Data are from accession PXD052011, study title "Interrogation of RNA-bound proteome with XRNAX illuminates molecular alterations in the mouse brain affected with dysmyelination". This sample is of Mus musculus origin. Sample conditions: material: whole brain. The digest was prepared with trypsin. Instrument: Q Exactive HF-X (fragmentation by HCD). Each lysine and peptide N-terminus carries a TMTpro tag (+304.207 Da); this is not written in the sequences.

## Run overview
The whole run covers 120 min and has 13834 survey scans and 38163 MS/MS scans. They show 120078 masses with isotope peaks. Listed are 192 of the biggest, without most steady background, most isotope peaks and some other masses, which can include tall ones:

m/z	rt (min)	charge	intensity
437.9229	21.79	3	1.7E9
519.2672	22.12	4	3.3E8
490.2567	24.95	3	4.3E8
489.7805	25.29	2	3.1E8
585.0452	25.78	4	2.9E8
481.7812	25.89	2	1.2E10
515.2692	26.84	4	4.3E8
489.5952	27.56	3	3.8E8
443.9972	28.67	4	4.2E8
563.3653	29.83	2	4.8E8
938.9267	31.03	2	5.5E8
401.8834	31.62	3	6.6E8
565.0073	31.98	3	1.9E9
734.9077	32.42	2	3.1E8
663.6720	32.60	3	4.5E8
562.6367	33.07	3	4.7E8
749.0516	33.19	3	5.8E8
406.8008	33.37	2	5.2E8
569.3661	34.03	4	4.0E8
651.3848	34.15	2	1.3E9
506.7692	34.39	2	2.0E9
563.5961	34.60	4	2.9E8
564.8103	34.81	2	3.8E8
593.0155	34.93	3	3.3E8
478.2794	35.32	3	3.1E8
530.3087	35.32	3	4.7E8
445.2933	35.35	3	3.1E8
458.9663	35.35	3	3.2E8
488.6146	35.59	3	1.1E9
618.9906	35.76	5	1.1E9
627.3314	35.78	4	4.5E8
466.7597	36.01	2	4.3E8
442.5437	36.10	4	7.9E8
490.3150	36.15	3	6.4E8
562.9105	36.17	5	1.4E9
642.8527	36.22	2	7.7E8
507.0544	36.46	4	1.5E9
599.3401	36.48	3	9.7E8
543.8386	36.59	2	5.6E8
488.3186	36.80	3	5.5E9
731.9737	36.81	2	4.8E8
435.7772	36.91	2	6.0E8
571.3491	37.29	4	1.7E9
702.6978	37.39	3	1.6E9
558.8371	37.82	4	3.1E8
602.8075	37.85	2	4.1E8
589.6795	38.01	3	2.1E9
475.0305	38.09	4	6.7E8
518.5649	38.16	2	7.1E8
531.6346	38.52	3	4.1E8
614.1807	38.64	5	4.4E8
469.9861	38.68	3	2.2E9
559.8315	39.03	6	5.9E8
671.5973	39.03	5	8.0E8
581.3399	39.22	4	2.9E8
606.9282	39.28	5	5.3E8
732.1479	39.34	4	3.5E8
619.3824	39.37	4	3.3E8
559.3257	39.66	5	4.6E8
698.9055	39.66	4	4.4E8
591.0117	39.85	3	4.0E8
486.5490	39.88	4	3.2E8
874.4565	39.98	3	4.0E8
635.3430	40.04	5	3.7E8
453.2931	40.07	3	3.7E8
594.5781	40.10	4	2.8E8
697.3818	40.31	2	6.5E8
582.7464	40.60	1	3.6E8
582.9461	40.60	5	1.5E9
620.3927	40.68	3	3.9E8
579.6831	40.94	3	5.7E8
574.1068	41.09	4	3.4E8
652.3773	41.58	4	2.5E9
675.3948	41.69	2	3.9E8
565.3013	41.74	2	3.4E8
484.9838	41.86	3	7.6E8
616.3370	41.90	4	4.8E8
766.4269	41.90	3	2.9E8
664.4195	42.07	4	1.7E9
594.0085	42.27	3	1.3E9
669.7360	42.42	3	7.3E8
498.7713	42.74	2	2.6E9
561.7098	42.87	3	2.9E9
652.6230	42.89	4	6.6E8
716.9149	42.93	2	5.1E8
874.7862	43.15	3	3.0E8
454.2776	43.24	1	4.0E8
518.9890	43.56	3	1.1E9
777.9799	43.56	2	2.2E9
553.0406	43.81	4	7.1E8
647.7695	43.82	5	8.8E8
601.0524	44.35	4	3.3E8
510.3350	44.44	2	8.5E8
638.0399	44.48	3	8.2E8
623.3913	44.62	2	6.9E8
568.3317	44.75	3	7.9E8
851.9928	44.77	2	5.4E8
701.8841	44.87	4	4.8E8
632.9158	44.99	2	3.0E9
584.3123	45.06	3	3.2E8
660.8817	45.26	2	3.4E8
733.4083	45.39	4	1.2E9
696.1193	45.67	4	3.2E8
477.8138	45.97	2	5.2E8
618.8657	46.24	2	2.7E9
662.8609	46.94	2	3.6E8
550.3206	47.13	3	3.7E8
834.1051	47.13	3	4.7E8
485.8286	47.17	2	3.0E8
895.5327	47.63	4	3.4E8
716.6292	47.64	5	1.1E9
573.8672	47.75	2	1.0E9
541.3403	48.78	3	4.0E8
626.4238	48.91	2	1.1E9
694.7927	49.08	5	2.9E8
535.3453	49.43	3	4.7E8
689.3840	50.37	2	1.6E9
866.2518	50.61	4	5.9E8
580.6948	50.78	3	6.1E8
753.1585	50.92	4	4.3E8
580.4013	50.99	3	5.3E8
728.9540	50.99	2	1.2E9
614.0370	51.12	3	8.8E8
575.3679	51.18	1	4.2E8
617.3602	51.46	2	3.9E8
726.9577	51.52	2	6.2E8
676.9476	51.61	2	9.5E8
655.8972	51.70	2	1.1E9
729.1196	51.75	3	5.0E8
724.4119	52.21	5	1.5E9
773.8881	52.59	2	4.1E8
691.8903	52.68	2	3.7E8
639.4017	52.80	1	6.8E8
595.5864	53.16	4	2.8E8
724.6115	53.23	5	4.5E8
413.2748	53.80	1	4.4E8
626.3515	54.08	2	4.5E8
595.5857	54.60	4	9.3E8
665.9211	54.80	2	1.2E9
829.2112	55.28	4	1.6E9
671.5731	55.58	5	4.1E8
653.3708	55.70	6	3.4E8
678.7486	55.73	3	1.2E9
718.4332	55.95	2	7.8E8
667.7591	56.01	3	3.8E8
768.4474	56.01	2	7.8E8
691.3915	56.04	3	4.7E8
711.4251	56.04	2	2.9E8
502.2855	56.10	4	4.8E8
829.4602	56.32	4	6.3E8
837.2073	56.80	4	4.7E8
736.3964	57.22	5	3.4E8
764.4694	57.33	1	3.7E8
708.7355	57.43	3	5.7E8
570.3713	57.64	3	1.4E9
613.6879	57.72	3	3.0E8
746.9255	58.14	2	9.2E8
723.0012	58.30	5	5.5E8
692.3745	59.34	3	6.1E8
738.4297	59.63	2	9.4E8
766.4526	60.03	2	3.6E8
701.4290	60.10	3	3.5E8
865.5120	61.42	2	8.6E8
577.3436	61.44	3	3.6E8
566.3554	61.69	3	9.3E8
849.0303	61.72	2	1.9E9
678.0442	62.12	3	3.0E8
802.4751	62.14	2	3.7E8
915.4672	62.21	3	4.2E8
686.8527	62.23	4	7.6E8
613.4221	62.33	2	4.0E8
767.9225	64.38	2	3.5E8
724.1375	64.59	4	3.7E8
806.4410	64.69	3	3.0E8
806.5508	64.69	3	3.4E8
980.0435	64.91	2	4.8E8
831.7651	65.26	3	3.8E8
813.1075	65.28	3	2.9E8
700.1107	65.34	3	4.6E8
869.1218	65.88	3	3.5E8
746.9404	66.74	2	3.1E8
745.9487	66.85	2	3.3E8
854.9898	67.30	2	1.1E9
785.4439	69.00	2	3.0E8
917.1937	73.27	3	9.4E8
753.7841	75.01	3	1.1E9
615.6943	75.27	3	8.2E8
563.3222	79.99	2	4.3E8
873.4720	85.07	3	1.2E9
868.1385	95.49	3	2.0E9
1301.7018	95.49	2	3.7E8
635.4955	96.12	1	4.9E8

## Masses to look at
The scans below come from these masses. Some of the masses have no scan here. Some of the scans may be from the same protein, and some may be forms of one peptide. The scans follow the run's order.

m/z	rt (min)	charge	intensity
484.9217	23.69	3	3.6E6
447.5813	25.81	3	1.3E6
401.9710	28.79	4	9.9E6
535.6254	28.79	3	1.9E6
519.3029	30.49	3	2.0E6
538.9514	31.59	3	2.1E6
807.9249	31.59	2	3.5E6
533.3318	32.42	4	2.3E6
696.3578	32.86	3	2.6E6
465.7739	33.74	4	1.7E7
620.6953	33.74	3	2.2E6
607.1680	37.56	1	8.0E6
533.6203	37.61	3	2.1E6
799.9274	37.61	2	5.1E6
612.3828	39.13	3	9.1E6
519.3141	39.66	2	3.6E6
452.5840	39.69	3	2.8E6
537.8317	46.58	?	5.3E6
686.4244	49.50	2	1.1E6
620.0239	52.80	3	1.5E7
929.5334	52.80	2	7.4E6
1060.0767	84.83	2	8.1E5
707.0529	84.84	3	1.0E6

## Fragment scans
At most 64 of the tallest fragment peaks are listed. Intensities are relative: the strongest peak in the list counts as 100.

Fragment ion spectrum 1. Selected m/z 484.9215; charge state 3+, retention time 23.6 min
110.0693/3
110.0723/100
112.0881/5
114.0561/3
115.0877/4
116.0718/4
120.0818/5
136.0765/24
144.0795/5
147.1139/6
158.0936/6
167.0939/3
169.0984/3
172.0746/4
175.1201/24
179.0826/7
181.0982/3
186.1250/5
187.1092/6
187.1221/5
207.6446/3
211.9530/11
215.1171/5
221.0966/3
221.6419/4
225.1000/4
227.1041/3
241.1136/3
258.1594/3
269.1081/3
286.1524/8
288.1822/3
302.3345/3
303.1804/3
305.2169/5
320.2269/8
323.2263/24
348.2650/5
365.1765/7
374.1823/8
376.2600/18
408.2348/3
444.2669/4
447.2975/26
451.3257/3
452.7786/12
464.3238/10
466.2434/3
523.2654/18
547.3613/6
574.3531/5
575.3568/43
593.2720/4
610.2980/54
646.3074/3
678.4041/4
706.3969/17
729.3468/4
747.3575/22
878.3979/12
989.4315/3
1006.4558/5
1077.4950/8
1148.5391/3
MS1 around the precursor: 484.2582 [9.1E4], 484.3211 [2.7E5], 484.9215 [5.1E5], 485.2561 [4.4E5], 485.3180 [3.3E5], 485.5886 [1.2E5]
Top candidate: AAQMHSGYQR [99%]
From: RNA-binding protein 14 (Rbm14, Q8C2Q3)
Marked peaks: [(110.07, "immonium H"), (112.09, "immonium R-NH3"), (136.08, "immonium Y"), (158.09, "y1-NH3"), (175.12, "y1"), (225.10, "int(HS)"), (241.11, "int(MH-CO)"), (269.11, "int(MH)"), (286.15, "y2-NH3"), (303.18, "y2"), (305.22, "cleaved tag"), (365.18, "y6-H2O²⁺"), (374.18, "y6²⁺"), (466.24, "y3"), (523.27, "y4"), (547.36, "a3"), (593.27, "y5-NH3"), (610.30, "y5"), (706.40, "b4"), (729.35, "y6-H2O"), (747.36, "y6"), (878.40, "y7"), (989.43, "y8-NH3"), (1006.46, "y8"), (1077.50, "y9")]

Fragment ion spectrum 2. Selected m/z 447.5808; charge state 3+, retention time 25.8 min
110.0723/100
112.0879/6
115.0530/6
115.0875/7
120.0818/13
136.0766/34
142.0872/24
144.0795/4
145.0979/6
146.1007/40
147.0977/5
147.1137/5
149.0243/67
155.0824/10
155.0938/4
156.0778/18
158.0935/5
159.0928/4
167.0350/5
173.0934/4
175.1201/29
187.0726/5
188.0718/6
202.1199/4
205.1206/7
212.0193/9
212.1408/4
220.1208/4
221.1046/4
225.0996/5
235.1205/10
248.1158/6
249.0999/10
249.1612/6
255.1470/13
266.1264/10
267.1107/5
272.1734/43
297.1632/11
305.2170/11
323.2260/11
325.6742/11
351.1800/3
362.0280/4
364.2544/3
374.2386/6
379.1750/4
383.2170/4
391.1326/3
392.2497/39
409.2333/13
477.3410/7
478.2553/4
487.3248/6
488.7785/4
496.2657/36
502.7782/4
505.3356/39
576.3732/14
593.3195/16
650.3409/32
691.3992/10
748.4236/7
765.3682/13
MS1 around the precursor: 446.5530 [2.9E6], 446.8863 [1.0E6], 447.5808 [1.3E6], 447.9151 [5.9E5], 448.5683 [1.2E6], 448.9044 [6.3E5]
Top candidate: SLAN[+0.9840]GPSHPR [99%]
From: Pro-neuregulin-2, membrane-bound isoform (Nrg2, P56974)
Marked peaks: [(110.07, "immonium H"), (112.09, "immonium R-NH3"), (155.08, "int(GP)"), (158.09, "y1-NH3"), (175.12, "y1"), (187.07, "int(AN[+0.9840])"), (205.12, "y3²⁺"), (225.10, "int(SH)"), (235.12, "int(HP)"), (255.15, "y2-NH3"), (272.17, "y2"), (297.16, "y5²⁺"), (305.22, "cleaved tag"), (325.67, "y6²⁺"), (364.25, "a1"), (379.18, "int(GPSH)"), (392.25, "b1"), (409.23, "y3"), (477.34, "a2"), (478.26, "y4-H2O"), (487.32, "b2-H2O"), (496.27, "y4"), (505.34, "b2"), (576.37, "b3"), (593.32, "y5"), (650.34, "y6"), (691.40, "b4"), (748.42, "b5"), (765.37, "y7")]

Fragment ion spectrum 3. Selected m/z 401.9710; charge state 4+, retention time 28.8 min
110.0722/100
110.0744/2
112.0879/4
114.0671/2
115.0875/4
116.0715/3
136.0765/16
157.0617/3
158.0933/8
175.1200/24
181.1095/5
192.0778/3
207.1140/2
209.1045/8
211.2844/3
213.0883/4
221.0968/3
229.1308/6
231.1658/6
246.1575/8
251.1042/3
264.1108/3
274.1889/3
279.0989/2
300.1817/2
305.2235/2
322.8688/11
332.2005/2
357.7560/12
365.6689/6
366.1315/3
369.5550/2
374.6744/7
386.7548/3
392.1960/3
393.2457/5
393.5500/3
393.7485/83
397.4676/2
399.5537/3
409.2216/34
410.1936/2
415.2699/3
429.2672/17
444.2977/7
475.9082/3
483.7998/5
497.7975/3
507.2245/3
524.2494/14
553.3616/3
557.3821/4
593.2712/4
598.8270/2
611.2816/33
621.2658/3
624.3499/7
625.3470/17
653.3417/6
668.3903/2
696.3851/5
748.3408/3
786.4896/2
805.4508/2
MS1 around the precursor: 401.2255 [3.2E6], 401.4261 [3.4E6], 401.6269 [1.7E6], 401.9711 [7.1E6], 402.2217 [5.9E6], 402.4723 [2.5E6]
Top candidate: RLPDAHSDYAR [99%]
From: RNA-binding protein 14 (Rbm14, Q8C2Q3)
Marked peaks: [(110.07, "immonium H"), (112.09, "immonium R-NH3"), (136.08, "immonium Y"), (158.09, "y1-NH3"), (175.12, "y1"), (181.11, "int(AH-CO)"), (209.10, "int(AH)"), (213.09, "int(PD)"), (229.13, "y2-NH3"), (231.17, "b1²⁺"), (246.16, "y2"), (251.10, "int(DY-CO)"), (279.10, "int(DY)"), (332.20, "b6³⁺"), (365.67, "y6-H2O²⁺"), (366.13, "int(SDY)"), (374.67, "y6²⁺"), (392.20, "y3-NH3"), (393.75, "b4²⁺"), (397.47, "precursor-H2O⁴⁺"), (399.55, "b8³⁺"), (409.22, "y3"), (410.19, "y7²⁺"), (429.27, "b5²⁺"), (497.80, "b6²⁺"), (507.22, "y4-NH3"), (524.25, "y4"), (557.38, "b2-NH3"), (593.27, "y5-H2O"), (598.83, "b8²⁺"), (611.28, "y5"), (748.34, "y6"), (786.49, "b4")]

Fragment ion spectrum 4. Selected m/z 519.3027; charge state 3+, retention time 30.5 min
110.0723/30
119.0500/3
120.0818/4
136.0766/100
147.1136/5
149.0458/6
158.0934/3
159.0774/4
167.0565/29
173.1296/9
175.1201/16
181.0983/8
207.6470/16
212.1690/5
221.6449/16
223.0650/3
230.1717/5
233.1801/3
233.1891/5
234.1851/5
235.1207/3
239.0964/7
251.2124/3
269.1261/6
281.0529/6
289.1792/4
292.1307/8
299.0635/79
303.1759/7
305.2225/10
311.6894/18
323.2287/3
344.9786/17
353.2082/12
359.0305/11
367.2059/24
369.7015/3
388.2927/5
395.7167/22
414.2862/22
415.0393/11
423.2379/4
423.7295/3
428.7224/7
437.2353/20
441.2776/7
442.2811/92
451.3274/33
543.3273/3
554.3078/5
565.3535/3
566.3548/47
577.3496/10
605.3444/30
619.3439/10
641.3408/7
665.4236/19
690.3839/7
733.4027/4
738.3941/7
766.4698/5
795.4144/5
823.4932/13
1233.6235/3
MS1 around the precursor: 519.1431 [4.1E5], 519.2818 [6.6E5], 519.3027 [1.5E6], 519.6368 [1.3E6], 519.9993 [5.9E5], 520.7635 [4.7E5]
Top candidate: HYQGTVDK [99%]
From: Syntaxin-binding protein 1 (Stxbp1, O08599)
Marked peaks: [(110.07, "immonium H"), (136.08, "immonium Y"), (159.08, "int(GT)"), (221.64, "b1²⁺"), (292.13, "int(YQ)"), (303.18, "b2²⁺"), (367.21, "b3²⁺"), (395.72, "b4²⁺"), (414.29, "a1"), (437.24, "b5-H2O²⁺"), (442.28, "b1"), (451.33, "y1"), (566.35, "y2"), (577.35, "a2"), (605.34, "b2"), (665.42, "y3"), (733.40, "b3"), (766.47, "y4"), (823.49, "y5")]
Another precursor seems to contribute: GEAGAAGPSGPAGPR/3 at m/z 519.28, with y1 175.12, y6 554.31, b4 619.34, y7 641.34, b5 690.38, y8 738.39

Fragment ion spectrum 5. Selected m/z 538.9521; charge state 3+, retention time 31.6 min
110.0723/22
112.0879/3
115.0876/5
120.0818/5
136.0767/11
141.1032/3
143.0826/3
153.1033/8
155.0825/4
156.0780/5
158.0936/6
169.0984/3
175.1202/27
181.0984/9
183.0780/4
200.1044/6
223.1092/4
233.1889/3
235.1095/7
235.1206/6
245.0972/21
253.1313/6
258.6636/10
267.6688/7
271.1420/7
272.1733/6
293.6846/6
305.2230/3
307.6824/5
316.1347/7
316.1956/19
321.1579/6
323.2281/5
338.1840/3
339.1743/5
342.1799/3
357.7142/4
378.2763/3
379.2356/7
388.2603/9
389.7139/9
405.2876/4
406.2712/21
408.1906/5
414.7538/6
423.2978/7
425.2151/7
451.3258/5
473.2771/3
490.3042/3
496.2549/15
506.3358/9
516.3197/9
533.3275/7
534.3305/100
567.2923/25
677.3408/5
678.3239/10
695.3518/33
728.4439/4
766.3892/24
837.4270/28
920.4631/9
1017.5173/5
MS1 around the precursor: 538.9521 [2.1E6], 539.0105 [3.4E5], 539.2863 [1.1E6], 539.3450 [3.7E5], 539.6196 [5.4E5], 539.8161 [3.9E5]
Top candidate: TQPM[+15.9949]AAQAASYR [99%]
From: RNA-binding protein 14 (Rbm14, Q8C2Q3)
Marked peaks: [(112.09, "immonium R-NH3"), (115.09, "int(AA-CO)"), (136.08, "immonium Y"), (143.08, "int(AA)"), (158.09, "y1-NH3"), (175.12, "y1"), (200.10, "int(AQ)"), (245.10, "int(PM[+15.9949])"), (271.14, "int(AAQ)"), (316.13, "int(PM[+15.9949]A)"), (321.16, "y2-NH3"), (338.18, "y2"), (339.17, "y6-H2O²⁺"), (342.18, "int(AAQA)"), (408.19, "y3-NH3"), (425.22, "y3"), (496.25, "y4"), (567.29, "y5"), (677.34, "y6-H2O"), (678.32, "y6-NH3"), (695.35, "y6"), (766.39, "y7"), (837.43, "y8"), (920.46, "y9-CH4SO"), (1017.52, "y10-CH4SO")]

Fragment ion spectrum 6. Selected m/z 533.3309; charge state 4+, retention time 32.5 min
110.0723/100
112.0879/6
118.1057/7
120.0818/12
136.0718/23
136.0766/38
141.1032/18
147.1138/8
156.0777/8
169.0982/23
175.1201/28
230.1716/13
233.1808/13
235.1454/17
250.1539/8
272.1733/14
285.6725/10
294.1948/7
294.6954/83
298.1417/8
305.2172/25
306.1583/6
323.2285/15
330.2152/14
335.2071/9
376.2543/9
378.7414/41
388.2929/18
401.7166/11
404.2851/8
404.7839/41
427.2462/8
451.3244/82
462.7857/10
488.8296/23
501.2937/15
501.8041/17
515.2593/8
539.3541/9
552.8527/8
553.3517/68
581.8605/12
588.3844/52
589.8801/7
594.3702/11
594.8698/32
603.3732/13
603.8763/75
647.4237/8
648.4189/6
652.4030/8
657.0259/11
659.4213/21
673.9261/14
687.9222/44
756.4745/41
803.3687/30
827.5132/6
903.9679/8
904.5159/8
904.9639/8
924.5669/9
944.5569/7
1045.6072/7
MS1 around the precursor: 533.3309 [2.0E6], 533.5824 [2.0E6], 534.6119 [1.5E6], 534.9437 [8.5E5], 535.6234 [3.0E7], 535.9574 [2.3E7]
Top candidate: AKPAETPAPAHK [99%]
From: Dihydrolipoyllysine-residue succinyltransferase component of 2-oxoglutarate dehydrogenase complex, mitochondrial (Dlst, Q9D2G2)
Marked peaks: [(110.07, "immonium H"), (141.10, "int(PA-CO)"), (169.10, "int(PA)"), (294.70, "y2²⁺"), (298.14, "int(PAE)"), (305.22, "cleaved tag"), (306.16, "int(PAH)"), (330.22, "y3²⁺"), (376.25, "b1"), (378.74, "y4²⁺"), (404.78, "b2²⁺"), (451.32, "y1"), (462.79, "y6²⁺"), (488.83, "b4²⁺"), (553.35, "b5²⁺"), (588.38, "y2"), (594.87, "b6-H2O²⁺"), (603.88, "b6²⁺"), (652.40, "b7²⁺"), (659.42, "y3"), (687.92, "b8²⁺"), (756.47, "y4"), (827.51, "y5"), (924.57, "y6")]

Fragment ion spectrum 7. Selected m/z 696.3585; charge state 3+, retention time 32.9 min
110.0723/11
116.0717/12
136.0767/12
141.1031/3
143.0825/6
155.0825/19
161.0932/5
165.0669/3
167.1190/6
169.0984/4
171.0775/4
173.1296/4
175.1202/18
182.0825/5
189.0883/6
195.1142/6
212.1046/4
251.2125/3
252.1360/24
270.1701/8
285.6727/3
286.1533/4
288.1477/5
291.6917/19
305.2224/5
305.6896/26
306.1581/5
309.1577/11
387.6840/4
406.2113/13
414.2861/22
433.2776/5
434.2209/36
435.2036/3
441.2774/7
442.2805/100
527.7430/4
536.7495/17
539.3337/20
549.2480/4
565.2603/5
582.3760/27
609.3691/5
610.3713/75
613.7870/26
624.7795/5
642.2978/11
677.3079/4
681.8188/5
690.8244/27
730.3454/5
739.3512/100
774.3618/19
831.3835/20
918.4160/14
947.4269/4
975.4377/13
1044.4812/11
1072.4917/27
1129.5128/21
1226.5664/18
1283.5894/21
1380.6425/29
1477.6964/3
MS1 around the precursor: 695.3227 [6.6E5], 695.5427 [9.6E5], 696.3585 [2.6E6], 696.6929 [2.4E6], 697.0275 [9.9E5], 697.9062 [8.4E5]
Top candidate: HPAPPGPGPGSGPGADMQR [99%]
From: Pro-neuregulin-2, membrane-bound isoform (Nrg2, P56974)
Marked peaks: [(110.07, "immonium H"), (141.10, "int(PA-CO)"), (155.08, "int(PG)"), (167.12, "int(PP-CO)"), (169.10, "int(PA)"), (175.12, "y1"), (195.11, "int(PP)"), (212.10, "int(GPG)"), (252.14, "int(PPG)"), (270.17, "b2²⁺"), (286.15, "y2-NH3"), (305.69, "b3²⁺"), (309.16, "int(PGPG)"), (387.68, "y7²⁺"), (406.21, "int(PPGPG)"), (414.29, "a1"), (434.22, "y3"), (442.28, "b1"), (527.74, "y11-H2O²⁺"), (536.75, "y11²⁺"), (539.33, "b2"), (549.25, "y4"), (565.26, "y12²⁺"), (582.38, "a3"), (610.37, "b3"), (613.79, "y13²⁺"), (642.30, "y14²⁺"), (677.31, "y6"), (681.82, "y15-H2O²⁺"), (690.82, "y15²⁺"), (730.35, "y16-H2O²⁺"), (739.35, "y16²⁺"), (774.36, "y7"), (831.38, "y8"), (918.42, "y9"), (975.44, "y10"), (1072.49, "y11"), (1129.51, "y12"), (1226.57, "y13"), (1283.59, "y14"), (1380.64, "y15"), (1477.70, "y16")]

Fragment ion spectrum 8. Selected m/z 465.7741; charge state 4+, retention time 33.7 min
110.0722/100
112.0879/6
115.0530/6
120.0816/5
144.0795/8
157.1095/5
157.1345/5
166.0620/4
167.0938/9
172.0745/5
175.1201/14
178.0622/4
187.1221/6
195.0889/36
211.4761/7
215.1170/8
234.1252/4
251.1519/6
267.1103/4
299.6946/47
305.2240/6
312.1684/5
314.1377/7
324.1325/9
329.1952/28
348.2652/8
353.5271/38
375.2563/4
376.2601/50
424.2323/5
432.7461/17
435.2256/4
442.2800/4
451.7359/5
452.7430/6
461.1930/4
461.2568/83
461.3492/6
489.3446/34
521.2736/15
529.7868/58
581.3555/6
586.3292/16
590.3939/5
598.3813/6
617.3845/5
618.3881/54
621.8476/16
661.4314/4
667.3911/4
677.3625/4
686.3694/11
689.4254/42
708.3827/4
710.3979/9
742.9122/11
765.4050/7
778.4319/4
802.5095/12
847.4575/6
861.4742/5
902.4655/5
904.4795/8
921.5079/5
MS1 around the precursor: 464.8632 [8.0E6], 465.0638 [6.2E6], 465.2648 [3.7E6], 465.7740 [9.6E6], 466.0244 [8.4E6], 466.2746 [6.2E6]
Top candidate: AIEALHGHELRPGR [99%]
From: RNA-binding protein 14 (Rbm14, Q8C2Q3)
Marked peaks: [(110.07, "immonium H"), (112.09, "immonium R-NH3"), (157.11, "y1-H2O"), (167.09, "int(HG-CO)"), (175.12, "y1"), (195.09, "int(HG)"), (215.12, "y2-NH3"), (251.15, "int(LH)"), (267.11, "int(HE)"), (299.69, "y5²⁺"), (312.17, "y3-NH3"), (324.13, "int(GHE)"), (329.20, "y3"), (353.53, "y9³⁺"), (424.23, "y7-NH3²⁺"), (432.75, "y7²⁺"), (452.74, "y8-NH3²⁺"), (461.19, "int(HGHE)"), (461.26, "y8²⁺"), (521.27, "y9-NH3²⁺"), (529.79, "y9²⁺"), (581.36, "y5-NH3"), (586.33, "y10²⁺"), (598.38, "y5"), (618.39, "b3"), (621.85, "y11²⁺"), (677.36, "y12-H2O²⁺"), (686.37, "y12²⁺"), (689.43, "b4"), (710.40, "y6-NH3"), (742.91, "y13²⁺"), (802.51, "b5"), (847.46, "y7-NH3"), (904.48, "y8-NH3"), (921.51, "y8")]

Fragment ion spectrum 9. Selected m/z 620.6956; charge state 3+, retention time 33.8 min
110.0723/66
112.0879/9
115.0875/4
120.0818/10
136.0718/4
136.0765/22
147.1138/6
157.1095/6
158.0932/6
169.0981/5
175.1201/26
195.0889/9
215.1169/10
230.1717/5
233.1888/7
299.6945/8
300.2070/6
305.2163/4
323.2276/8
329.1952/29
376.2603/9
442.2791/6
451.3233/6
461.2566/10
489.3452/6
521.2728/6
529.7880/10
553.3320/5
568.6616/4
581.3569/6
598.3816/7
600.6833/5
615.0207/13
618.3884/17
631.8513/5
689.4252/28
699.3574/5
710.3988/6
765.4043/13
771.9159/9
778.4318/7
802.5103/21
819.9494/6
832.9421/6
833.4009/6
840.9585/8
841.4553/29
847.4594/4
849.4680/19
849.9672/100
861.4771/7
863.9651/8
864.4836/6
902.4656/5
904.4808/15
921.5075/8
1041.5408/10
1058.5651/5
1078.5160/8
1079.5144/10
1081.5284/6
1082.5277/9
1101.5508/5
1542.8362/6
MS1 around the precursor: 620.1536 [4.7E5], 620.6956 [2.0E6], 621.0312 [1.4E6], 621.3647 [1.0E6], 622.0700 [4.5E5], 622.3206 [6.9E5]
The same neutral mass as scan 8, in a different charge state and at about the same time. Recurring here: scan 8's b5, y1, y3, y5, y5²⁺, y8, y8²⁺ and y9²⁺.
Top candidate: AIEALHGHELRPGR [99%]
From: RNA-binding protein 14 (Rbm14, Q8C2Q3)
Marked peaks: [(110.07, "immonium H"), (112.09, "immonium R-NH3"), (157.11, "y1-H2O"), (158.09, "y1-NH3"), (175.12, "y1"), (195.09, "int(HG)"), (215.12, "y2-NH3"), (299.69, "y5²⁺"), (305.22, "cleaved tag"), (329.20, "y3"), (461.26, "y8²⁺"), (489.35, "b2"), (521.27, "y9-NH3²⁺"), (529.79, "y9²⁺"), (581.36, "y5-NH3"), (598.38, "y5"), (615.02, "precursor-NH3³⁺"), (618.39, "b3"), (631.85, "b9²⁺"), (689.43, "b4"), (710.40, "y6-NH3"), (802.51, "b5"), (847.46, "y7-NH3"), (864.48, "y7"), (904.48, "y8-NH3"), (921.51, "y8"), (1041.54, "y9-NH3"), (1058.57, "y9")]

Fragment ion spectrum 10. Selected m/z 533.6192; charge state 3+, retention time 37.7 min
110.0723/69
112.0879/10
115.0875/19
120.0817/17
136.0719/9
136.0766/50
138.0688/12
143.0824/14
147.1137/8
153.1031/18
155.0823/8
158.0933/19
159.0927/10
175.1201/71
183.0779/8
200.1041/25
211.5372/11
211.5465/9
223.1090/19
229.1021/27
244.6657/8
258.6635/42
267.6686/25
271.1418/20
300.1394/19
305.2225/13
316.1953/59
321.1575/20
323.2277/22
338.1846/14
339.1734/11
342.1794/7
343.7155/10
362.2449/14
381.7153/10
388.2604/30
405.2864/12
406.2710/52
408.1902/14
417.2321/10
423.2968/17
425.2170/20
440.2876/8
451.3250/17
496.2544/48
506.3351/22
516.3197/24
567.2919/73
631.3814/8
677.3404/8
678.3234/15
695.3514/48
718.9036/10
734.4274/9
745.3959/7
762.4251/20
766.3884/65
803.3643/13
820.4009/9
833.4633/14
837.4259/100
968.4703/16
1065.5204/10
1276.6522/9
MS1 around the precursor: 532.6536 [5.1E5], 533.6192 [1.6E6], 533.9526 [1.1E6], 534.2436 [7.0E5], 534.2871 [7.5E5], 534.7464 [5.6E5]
Compared with scan 5, the neutral mass is about 16.00 Da lighter. Recurring here: scan 5's y1, y2, y3, y4, y5, y6, y7 and y8.
Top candidate: TQPMAAQAASYR [99%]
From: RNA-binding protein 14 (Rbm14, Q8C2Q3)
Marked peaks: [(112.09, "immonium R-NH3"), (115.09, "int(AA-CO)"), (136.08, "immonium Y"), (143.08, "int(AA)"), (158.09, "y1-NH3"), (175.12, "y1"), (200.10, "int(AQ)"), (229.10, "int(PM)"), (271.14, "int(AAQ)"), (300.14, "int(PMA)"), (321.16, "y2-NH3"), (338.18, "y2"), (339.17, "y6-H2O²⁺"), (342.18, "int(AAQA)"), (408.19, "y3-NH3"), (425.22, "y3"), (496.25, "y4"), (567.29, "y5"), (631.38, "b3"), (677.34, "y6-H2O"), (678.32, "y6-NH3"), (695.35, "y6"), (734.43, "a4"), (745.40, "b4-NH3"), (762.43, "b4"), (766.39, "y7"), (820.40, "y8-NH3"), (833.46, "b5"), (837.43, "y8"), (968.47, "y9"), (1065.52, "y10")]

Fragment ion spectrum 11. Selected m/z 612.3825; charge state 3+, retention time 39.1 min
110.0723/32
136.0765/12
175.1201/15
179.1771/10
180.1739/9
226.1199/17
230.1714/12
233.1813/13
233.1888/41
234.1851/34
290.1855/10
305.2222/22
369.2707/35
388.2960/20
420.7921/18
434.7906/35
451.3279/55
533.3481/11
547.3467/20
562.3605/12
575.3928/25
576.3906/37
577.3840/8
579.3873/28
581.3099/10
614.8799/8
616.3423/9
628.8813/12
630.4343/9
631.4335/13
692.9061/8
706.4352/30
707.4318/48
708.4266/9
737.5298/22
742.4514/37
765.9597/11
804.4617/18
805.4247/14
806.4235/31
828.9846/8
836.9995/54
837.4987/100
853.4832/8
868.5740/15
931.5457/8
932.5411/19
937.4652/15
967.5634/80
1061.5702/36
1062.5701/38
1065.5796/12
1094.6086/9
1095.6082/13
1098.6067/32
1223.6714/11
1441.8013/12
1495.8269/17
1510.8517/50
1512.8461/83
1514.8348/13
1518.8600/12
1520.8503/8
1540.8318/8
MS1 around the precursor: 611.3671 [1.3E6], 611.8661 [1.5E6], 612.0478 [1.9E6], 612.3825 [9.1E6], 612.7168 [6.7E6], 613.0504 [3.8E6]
Top candidate: KMPQYQK [99%]
From: Syntaxin-binding protein 1 (Stxbp1, O08599) (or a close relative)
Marked peaks: [(136.08, "immonium Y"), (305.22, "cleaved tag"), (369.27, "b1²⁺"), (434.79, "b2²⁺"), (451.33, "y1"), (547.35, "b4²⁺"), (562.36, "y2-NH3"), (579.39, "y2"), (628.88, "b5²⁺"), (692.91, "b6²⁺"), (737.53, "b1"), (742.45, "y3"), (853.48, "y4-NH3"), (868.57, "b2"), (967.56, "y5"), (1098.61, "y6")]

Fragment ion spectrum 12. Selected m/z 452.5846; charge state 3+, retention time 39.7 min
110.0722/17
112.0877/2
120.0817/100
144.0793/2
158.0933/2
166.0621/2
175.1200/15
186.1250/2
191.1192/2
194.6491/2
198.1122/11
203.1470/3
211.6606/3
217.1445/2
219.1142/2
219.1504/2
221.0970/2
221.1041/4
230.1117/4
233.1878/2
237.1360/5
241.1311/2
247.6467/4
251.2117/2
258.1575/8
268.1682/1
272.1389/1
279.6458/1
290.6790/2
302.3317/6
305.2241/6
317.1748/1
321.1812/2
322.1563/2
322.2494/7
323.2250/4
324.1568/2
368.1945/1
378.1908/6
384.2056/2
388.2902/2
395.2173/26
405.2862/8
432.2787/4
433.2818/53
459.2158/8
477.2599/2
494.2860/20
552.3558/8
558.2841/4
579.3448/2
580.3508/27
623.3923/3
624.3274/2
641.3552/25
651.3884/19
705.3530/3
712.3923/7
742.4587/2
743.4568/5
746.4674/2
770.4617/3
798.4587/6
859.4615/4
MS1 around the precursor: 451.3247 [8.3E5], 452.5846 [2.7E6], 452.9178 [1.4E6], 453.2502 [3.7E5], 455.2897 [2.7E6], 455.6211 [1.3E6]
Top candidate: QFAFVHM[+15.9949]R [99%]
From: RNA-binding protein 14 (Rbm14, Q8C2Q3)
Marked peaks: [(110.07, "immonium H"), (112.09, "immonium R-NH3"), (120.08, "immonium F"), (158.09, "y1-NH3"), (175.12, "y1"), (191.12, "int(FA-CO)"), (198.11, "y3-CH4SO²⁺"), (219.11, "int(FA)"), (230.11, "y3²⁺"), (237.14, "int(VH)"), (247.65, "y4-CH4SO²⁺"), (258.16, "y2-CH4SO"), (279.65, "y4²⁺"), (322.16, "y2"), (384.21, "int(FVH)"), (395.22, "y3-CH4SO"), (459.22, "y3"), (494.29, "y4-CH4SO"), (552.36, "a2"), (558.28, "y4"), (580.35, "b2"), (623.39, "a3"), (641.36, "y5-CH4SO"), (651.39, "b3"), (705.35, "y5"), (712.39, "y6-CH4SO"), (770.46, "a4"), (798.46, "b4"), (859.46, "y7-CH4SO")]

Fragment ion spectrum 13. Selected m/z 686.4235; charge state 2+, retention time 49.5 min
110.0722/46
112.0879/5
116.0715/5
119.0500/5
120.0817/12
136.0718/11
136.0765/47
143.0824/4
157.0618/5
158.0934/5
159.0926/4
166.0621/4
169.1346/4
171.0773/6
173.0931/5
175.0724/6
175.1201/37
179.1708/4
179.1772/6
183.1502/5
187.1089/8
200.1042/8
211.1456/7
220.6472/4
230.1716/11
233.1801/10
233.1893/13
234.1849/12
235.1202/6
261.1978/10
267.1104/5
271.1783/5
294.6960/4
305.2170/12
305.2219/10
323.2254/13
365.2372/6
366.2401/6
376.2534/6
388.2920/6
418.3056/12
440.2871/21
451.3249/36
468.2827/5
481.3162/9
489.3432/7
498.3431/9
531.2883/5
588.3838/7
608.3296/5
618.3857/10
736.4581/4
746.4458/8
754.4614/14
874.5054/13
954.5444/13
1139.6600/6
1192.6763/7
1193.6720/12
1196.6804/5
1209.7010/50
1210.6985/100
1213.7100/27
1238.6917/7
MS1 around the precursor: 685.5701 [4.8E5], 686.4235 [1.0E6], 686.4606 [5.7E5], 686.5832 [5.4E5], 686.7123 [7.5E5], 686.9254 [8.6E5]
Top candidate: LAEQQPLLR [85%]
From: Pro-neuregulin-2, membrane-bound isoform (Nrg2, P56974)
Marked peaks: [(112.09, "immonium R-NH3"), (158.09, "y1-NH3"), (175.12, "y1"), (271.18, "y2-NH3"), (305.22, "cleaved tag"), (418.31, "b1"), (481.32, "y4-NH3"), (489.34, "b2"), (498.34, "y4"), (618.39, "b3"), (746.45, "b4"), (754.46, "y6"), (874.51, "b5"), (954.54, "y8")]

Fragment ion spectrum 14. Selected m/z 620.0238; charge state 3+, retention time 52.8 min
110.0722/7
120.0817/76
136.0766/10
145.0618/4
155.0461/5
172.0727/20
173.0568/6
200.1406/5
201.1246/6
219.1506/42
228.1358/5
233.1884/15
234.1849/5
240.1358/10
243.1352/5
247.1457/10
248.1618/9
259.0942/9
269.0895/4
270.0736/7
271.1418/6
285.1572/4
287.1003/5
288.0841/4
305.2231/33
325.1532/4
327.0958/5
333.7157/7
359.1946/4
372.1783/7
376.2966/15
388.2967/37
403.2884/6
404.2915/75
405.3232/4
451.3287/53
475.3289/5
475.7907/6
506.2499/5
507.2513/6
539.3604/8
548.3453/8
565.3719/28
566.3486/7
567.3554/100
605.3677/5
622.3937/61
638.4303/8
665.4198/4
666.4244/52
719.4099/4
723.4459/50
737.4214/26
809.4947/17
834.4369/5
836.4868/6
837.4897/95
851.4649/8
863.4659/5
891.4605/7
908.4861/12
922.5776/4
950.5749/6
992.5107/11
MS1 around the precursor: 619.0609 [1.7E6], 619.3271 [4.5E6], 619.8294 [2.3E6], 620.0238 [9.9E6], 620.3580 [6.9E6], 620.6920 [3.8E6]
Top candidate: VYVGNLGNN[+0.9840]GNK [99%]
From: Serine/arginine-rich splicing factor 3 (Srsf3, P84104)
Marked peaks: [(136.08, "immonium Y"), (145.06, "int(N[+0.9840]G-CO)"), (172.07, "int(GN)"), (173.06, "int(N[+0.9840]G)"), (200.14, "int(NL-CO)"), (228.14, "int(NL)"), (271.14, "int(VGN)"), (285.16, "int(GNL)"), (287.10, "int(GNN[+0.9840])"), (376.30, "a1"), (404.29, "b1"), (451.33, "y1"), (539.36, "a2"), (548.35, "y2-NH3"), (565.37, "y2"), (567.36, "b2"), (605.37, "y3-NH3"), (622.39, "y3"), (638.43, "a3"), (666.42, "b3"), (719.41, "y4-H2O"), (723.45, "b4"), (737.42, "y4"), (809.49, "a5"), (834.44, "y5-NH3"), (837.49, "b5"), (851.46, "y5"), (891.46, "y6-NH3"), (908.49, "y6"), (922.58, "a6"), (950.57, "b6")]

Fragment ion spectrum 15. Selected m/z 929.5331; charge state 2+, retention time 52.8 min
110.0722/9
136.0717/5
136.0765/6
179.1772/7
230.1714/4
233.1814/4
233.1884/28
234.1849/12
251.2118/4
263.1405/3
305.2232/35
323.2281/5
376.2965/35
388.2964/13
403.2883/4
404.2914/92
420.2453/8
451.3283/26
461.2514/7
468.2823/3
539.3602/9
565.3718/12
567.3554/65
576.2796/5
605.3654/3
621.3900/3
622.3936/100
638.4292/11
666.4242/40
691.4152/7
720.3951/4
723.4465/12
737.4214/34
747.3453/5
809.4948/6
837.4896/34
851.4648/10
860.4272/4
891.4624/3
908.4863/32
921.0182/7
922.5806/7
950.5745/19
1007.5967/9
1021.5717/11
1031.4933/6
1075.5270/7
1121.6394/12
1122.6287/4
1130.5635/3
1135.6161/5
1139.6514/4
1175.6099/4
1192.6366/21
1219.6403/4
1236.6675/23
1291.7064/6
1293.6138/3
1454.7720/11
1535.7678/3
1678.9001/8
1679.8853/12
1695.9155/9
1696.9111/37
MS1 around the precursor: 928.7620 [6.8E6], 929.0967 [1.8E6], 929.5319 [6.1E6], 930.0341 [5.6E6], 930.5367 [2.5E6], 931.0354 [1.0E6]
The same neutral mass as scan 14, in a different charge state and at about the same time. Shared peaks include that scan's b5, b6, y1, y2, y3, y4, y5 and y6.
Top candidate: VYVGNLGNN[+0.9840]GNK [99%]
From: Serine/arginine-rich splicing factor 3 (Srsf3, P84104)
Marked peaks: [(136.08, "immonium Y"), (263.14, "int(YV)"), (376.30, "a1"), (404.29, "b1"), (451.33, "y1"), (539.36, "a2"), (565.37, "y2"), (567.36, "b2"), (605.37, "y3-NH3"), (622.39, "y3"), (638.43, "a3"), (666.42, "b3"), (720.40, "y4-NH3"), (723.45, "b4"), (737.42, "y4"), (809.49, "a5"), (837.49, "b5"), (851.46, "y5"), (891.46, "y6-NH3"), (908.49, "y6"), (921.02, "precursor-NH3²⁺"), (922.58, "a6"), (950.57, "b6"), (1007.60, "b7"), (1021.57, "y7"), (1121.64, "b8"), (1135.62, "y8"), (1175.61, "y9-NH3"), (1192.64, "y9"), (1219.64, "b9-NH3"), (1236.67, "b9"), (1291.71, "y10"), (1454.77, "y11")]

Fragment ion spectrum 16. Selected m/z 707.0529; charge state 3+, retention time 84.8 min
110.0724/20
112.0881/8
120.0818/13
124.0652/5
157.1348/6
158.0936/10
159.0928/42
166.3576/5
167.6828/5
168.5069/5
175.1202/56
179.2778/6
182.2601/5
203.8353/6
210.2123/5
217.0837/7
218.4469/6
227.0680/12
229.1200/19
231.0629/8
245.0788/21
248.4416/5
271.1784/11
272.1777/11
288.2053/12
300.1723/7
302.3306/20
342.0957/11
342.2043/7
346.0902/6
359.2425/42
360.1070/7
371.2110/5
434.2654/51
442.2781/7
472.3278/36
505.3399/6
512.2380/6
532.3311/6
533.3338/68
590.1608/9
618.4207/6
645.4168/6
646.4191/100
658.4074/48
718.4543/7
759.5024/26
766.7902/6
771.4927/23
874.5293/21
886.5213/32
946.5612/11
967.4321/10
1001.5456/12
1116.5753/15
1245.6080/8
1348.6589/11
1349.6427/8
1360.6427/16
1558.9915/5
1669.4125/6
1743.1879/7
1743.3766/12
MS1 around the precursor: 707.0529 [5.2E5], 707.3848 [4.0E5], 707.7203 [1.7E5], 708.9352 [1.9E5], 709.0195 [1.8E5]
Top candidate: EVLLDEDDDLWIALR [99%]
From: Syntaxin-binding protein 1 (Stxbp1, O08599)
Marked peaks: [(112.09, "immonium R-NH3"), (158.09, "y1-NH3"), (159.09, "immonium W"), (175.12, "y1"), (217.08, "int(DE-CO)"), (227.07, "int(DE-H2O)"), (229.12, "int(LD)"), (231.06, "int(DD)"), (245.08, "int(DE)"), (271.18, "y2-NH3"), (272.18, "int(LW-CO)"), (288.21, "y2"), (300.17, "int(LW)"), (342.10, "int(DED-H2O)"), (342.20, "int(LLD)"), (346.09, "int(DDD)"), (359.24, "y3"), (360.11, "int(DED)"), (371.21, "int(WIA)"), (434.27, "b1"), (472.33, "y4"), (505.34, "a2"), (533.33, "b2"), (618.42, "a3"), (646.42, "b3"), (658.41, "y5"), (759.50, "b4"), (771.49, "y6"), (874.53, "b5"), (886.52, "y7"), (1001.55, "y8"), (1116.58, "y9"), (1245.61, "y10"), (1348.66, "b9"), (1360.64, "y11")]

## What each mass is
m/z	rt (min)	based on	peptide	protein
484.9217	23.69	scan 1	AAQMHSGYQR	Rbm14
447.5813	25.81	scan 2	SLAN[+0.9840]GPSHPR	Nrg2
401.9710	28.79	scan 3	RLPDAHSDYAR	Rbm14
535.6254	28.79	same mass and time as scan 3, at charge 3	RLPDAHSDYAR	Rbm14
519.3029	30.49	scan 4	HYQGTVDK	Stxbp1
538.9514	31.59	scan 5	TQPM[+15.9949]AAQAASYR	Rbm14
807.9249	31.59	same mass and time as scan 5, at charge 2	TQPM[+15.9949]AAQAASYR	Rbm14
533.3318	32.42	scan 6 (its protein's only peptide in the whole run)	AKPAETPAPAHK	Dlst (rests on one peptide)
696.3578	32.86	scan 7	HPAPPGPGPGSGPGADMQR	Nrg2
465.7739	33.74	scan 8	AIEALHGHELRPGR	Rbm14
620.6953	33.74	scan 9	AIEALHGHELRPGR	Rbm14
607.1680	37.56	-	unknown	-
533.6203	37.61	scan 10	TQPMAAQAASYR	Rbm14
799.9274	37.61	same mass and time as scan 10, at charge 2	TQPMAAQAASYR	Rbm14
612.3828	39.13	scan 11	KMPQYQK	Stxbp1 (or a close relative)
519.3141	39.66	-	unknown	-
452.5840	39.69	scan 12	QFAFVHM[+15.9949]R	Rbm14
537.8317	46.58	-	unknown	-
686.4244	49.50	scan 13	LAEQQPLLR	Nrg2
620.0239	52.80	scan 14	VYVGNLGNN[+0.9840]GNK	Srsf3
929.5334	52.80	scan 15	VYVGNLGNN[+0.9840]GNK	Srsf3
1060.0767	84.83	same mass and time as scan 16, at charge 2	EVLLDEDDDLWIALR	Stxbp1
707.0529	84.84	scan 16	EVLLDEDDDLWIALR	Stxbp1

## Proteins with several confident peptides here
- Scans 1, 3, 5, 8, 9, 10 and 12: 5 peptides of RNA-binding protein 14 (Rbm14, Q8C2Q3). These scans cover residues 36-43, 51-64, 263-274, 637-647 and 658-667 of its 669 residues.
- Scans 2, 7 and 13: 3 peptides of Pro-neuregulin-2, membrane-bound isoform (Nrg2, P56974). These scans cover residues 363-372 and 551-578 of its 756 residues.
- Scans 4, 11 and 16: 3 peptides of Syntaxin-binding protein 1 (Stxbp1, O08599). These scans cover residues 278-292, 333-339 and 357-364 of its 594 residues. 1 of the peptides could also come from a close relative.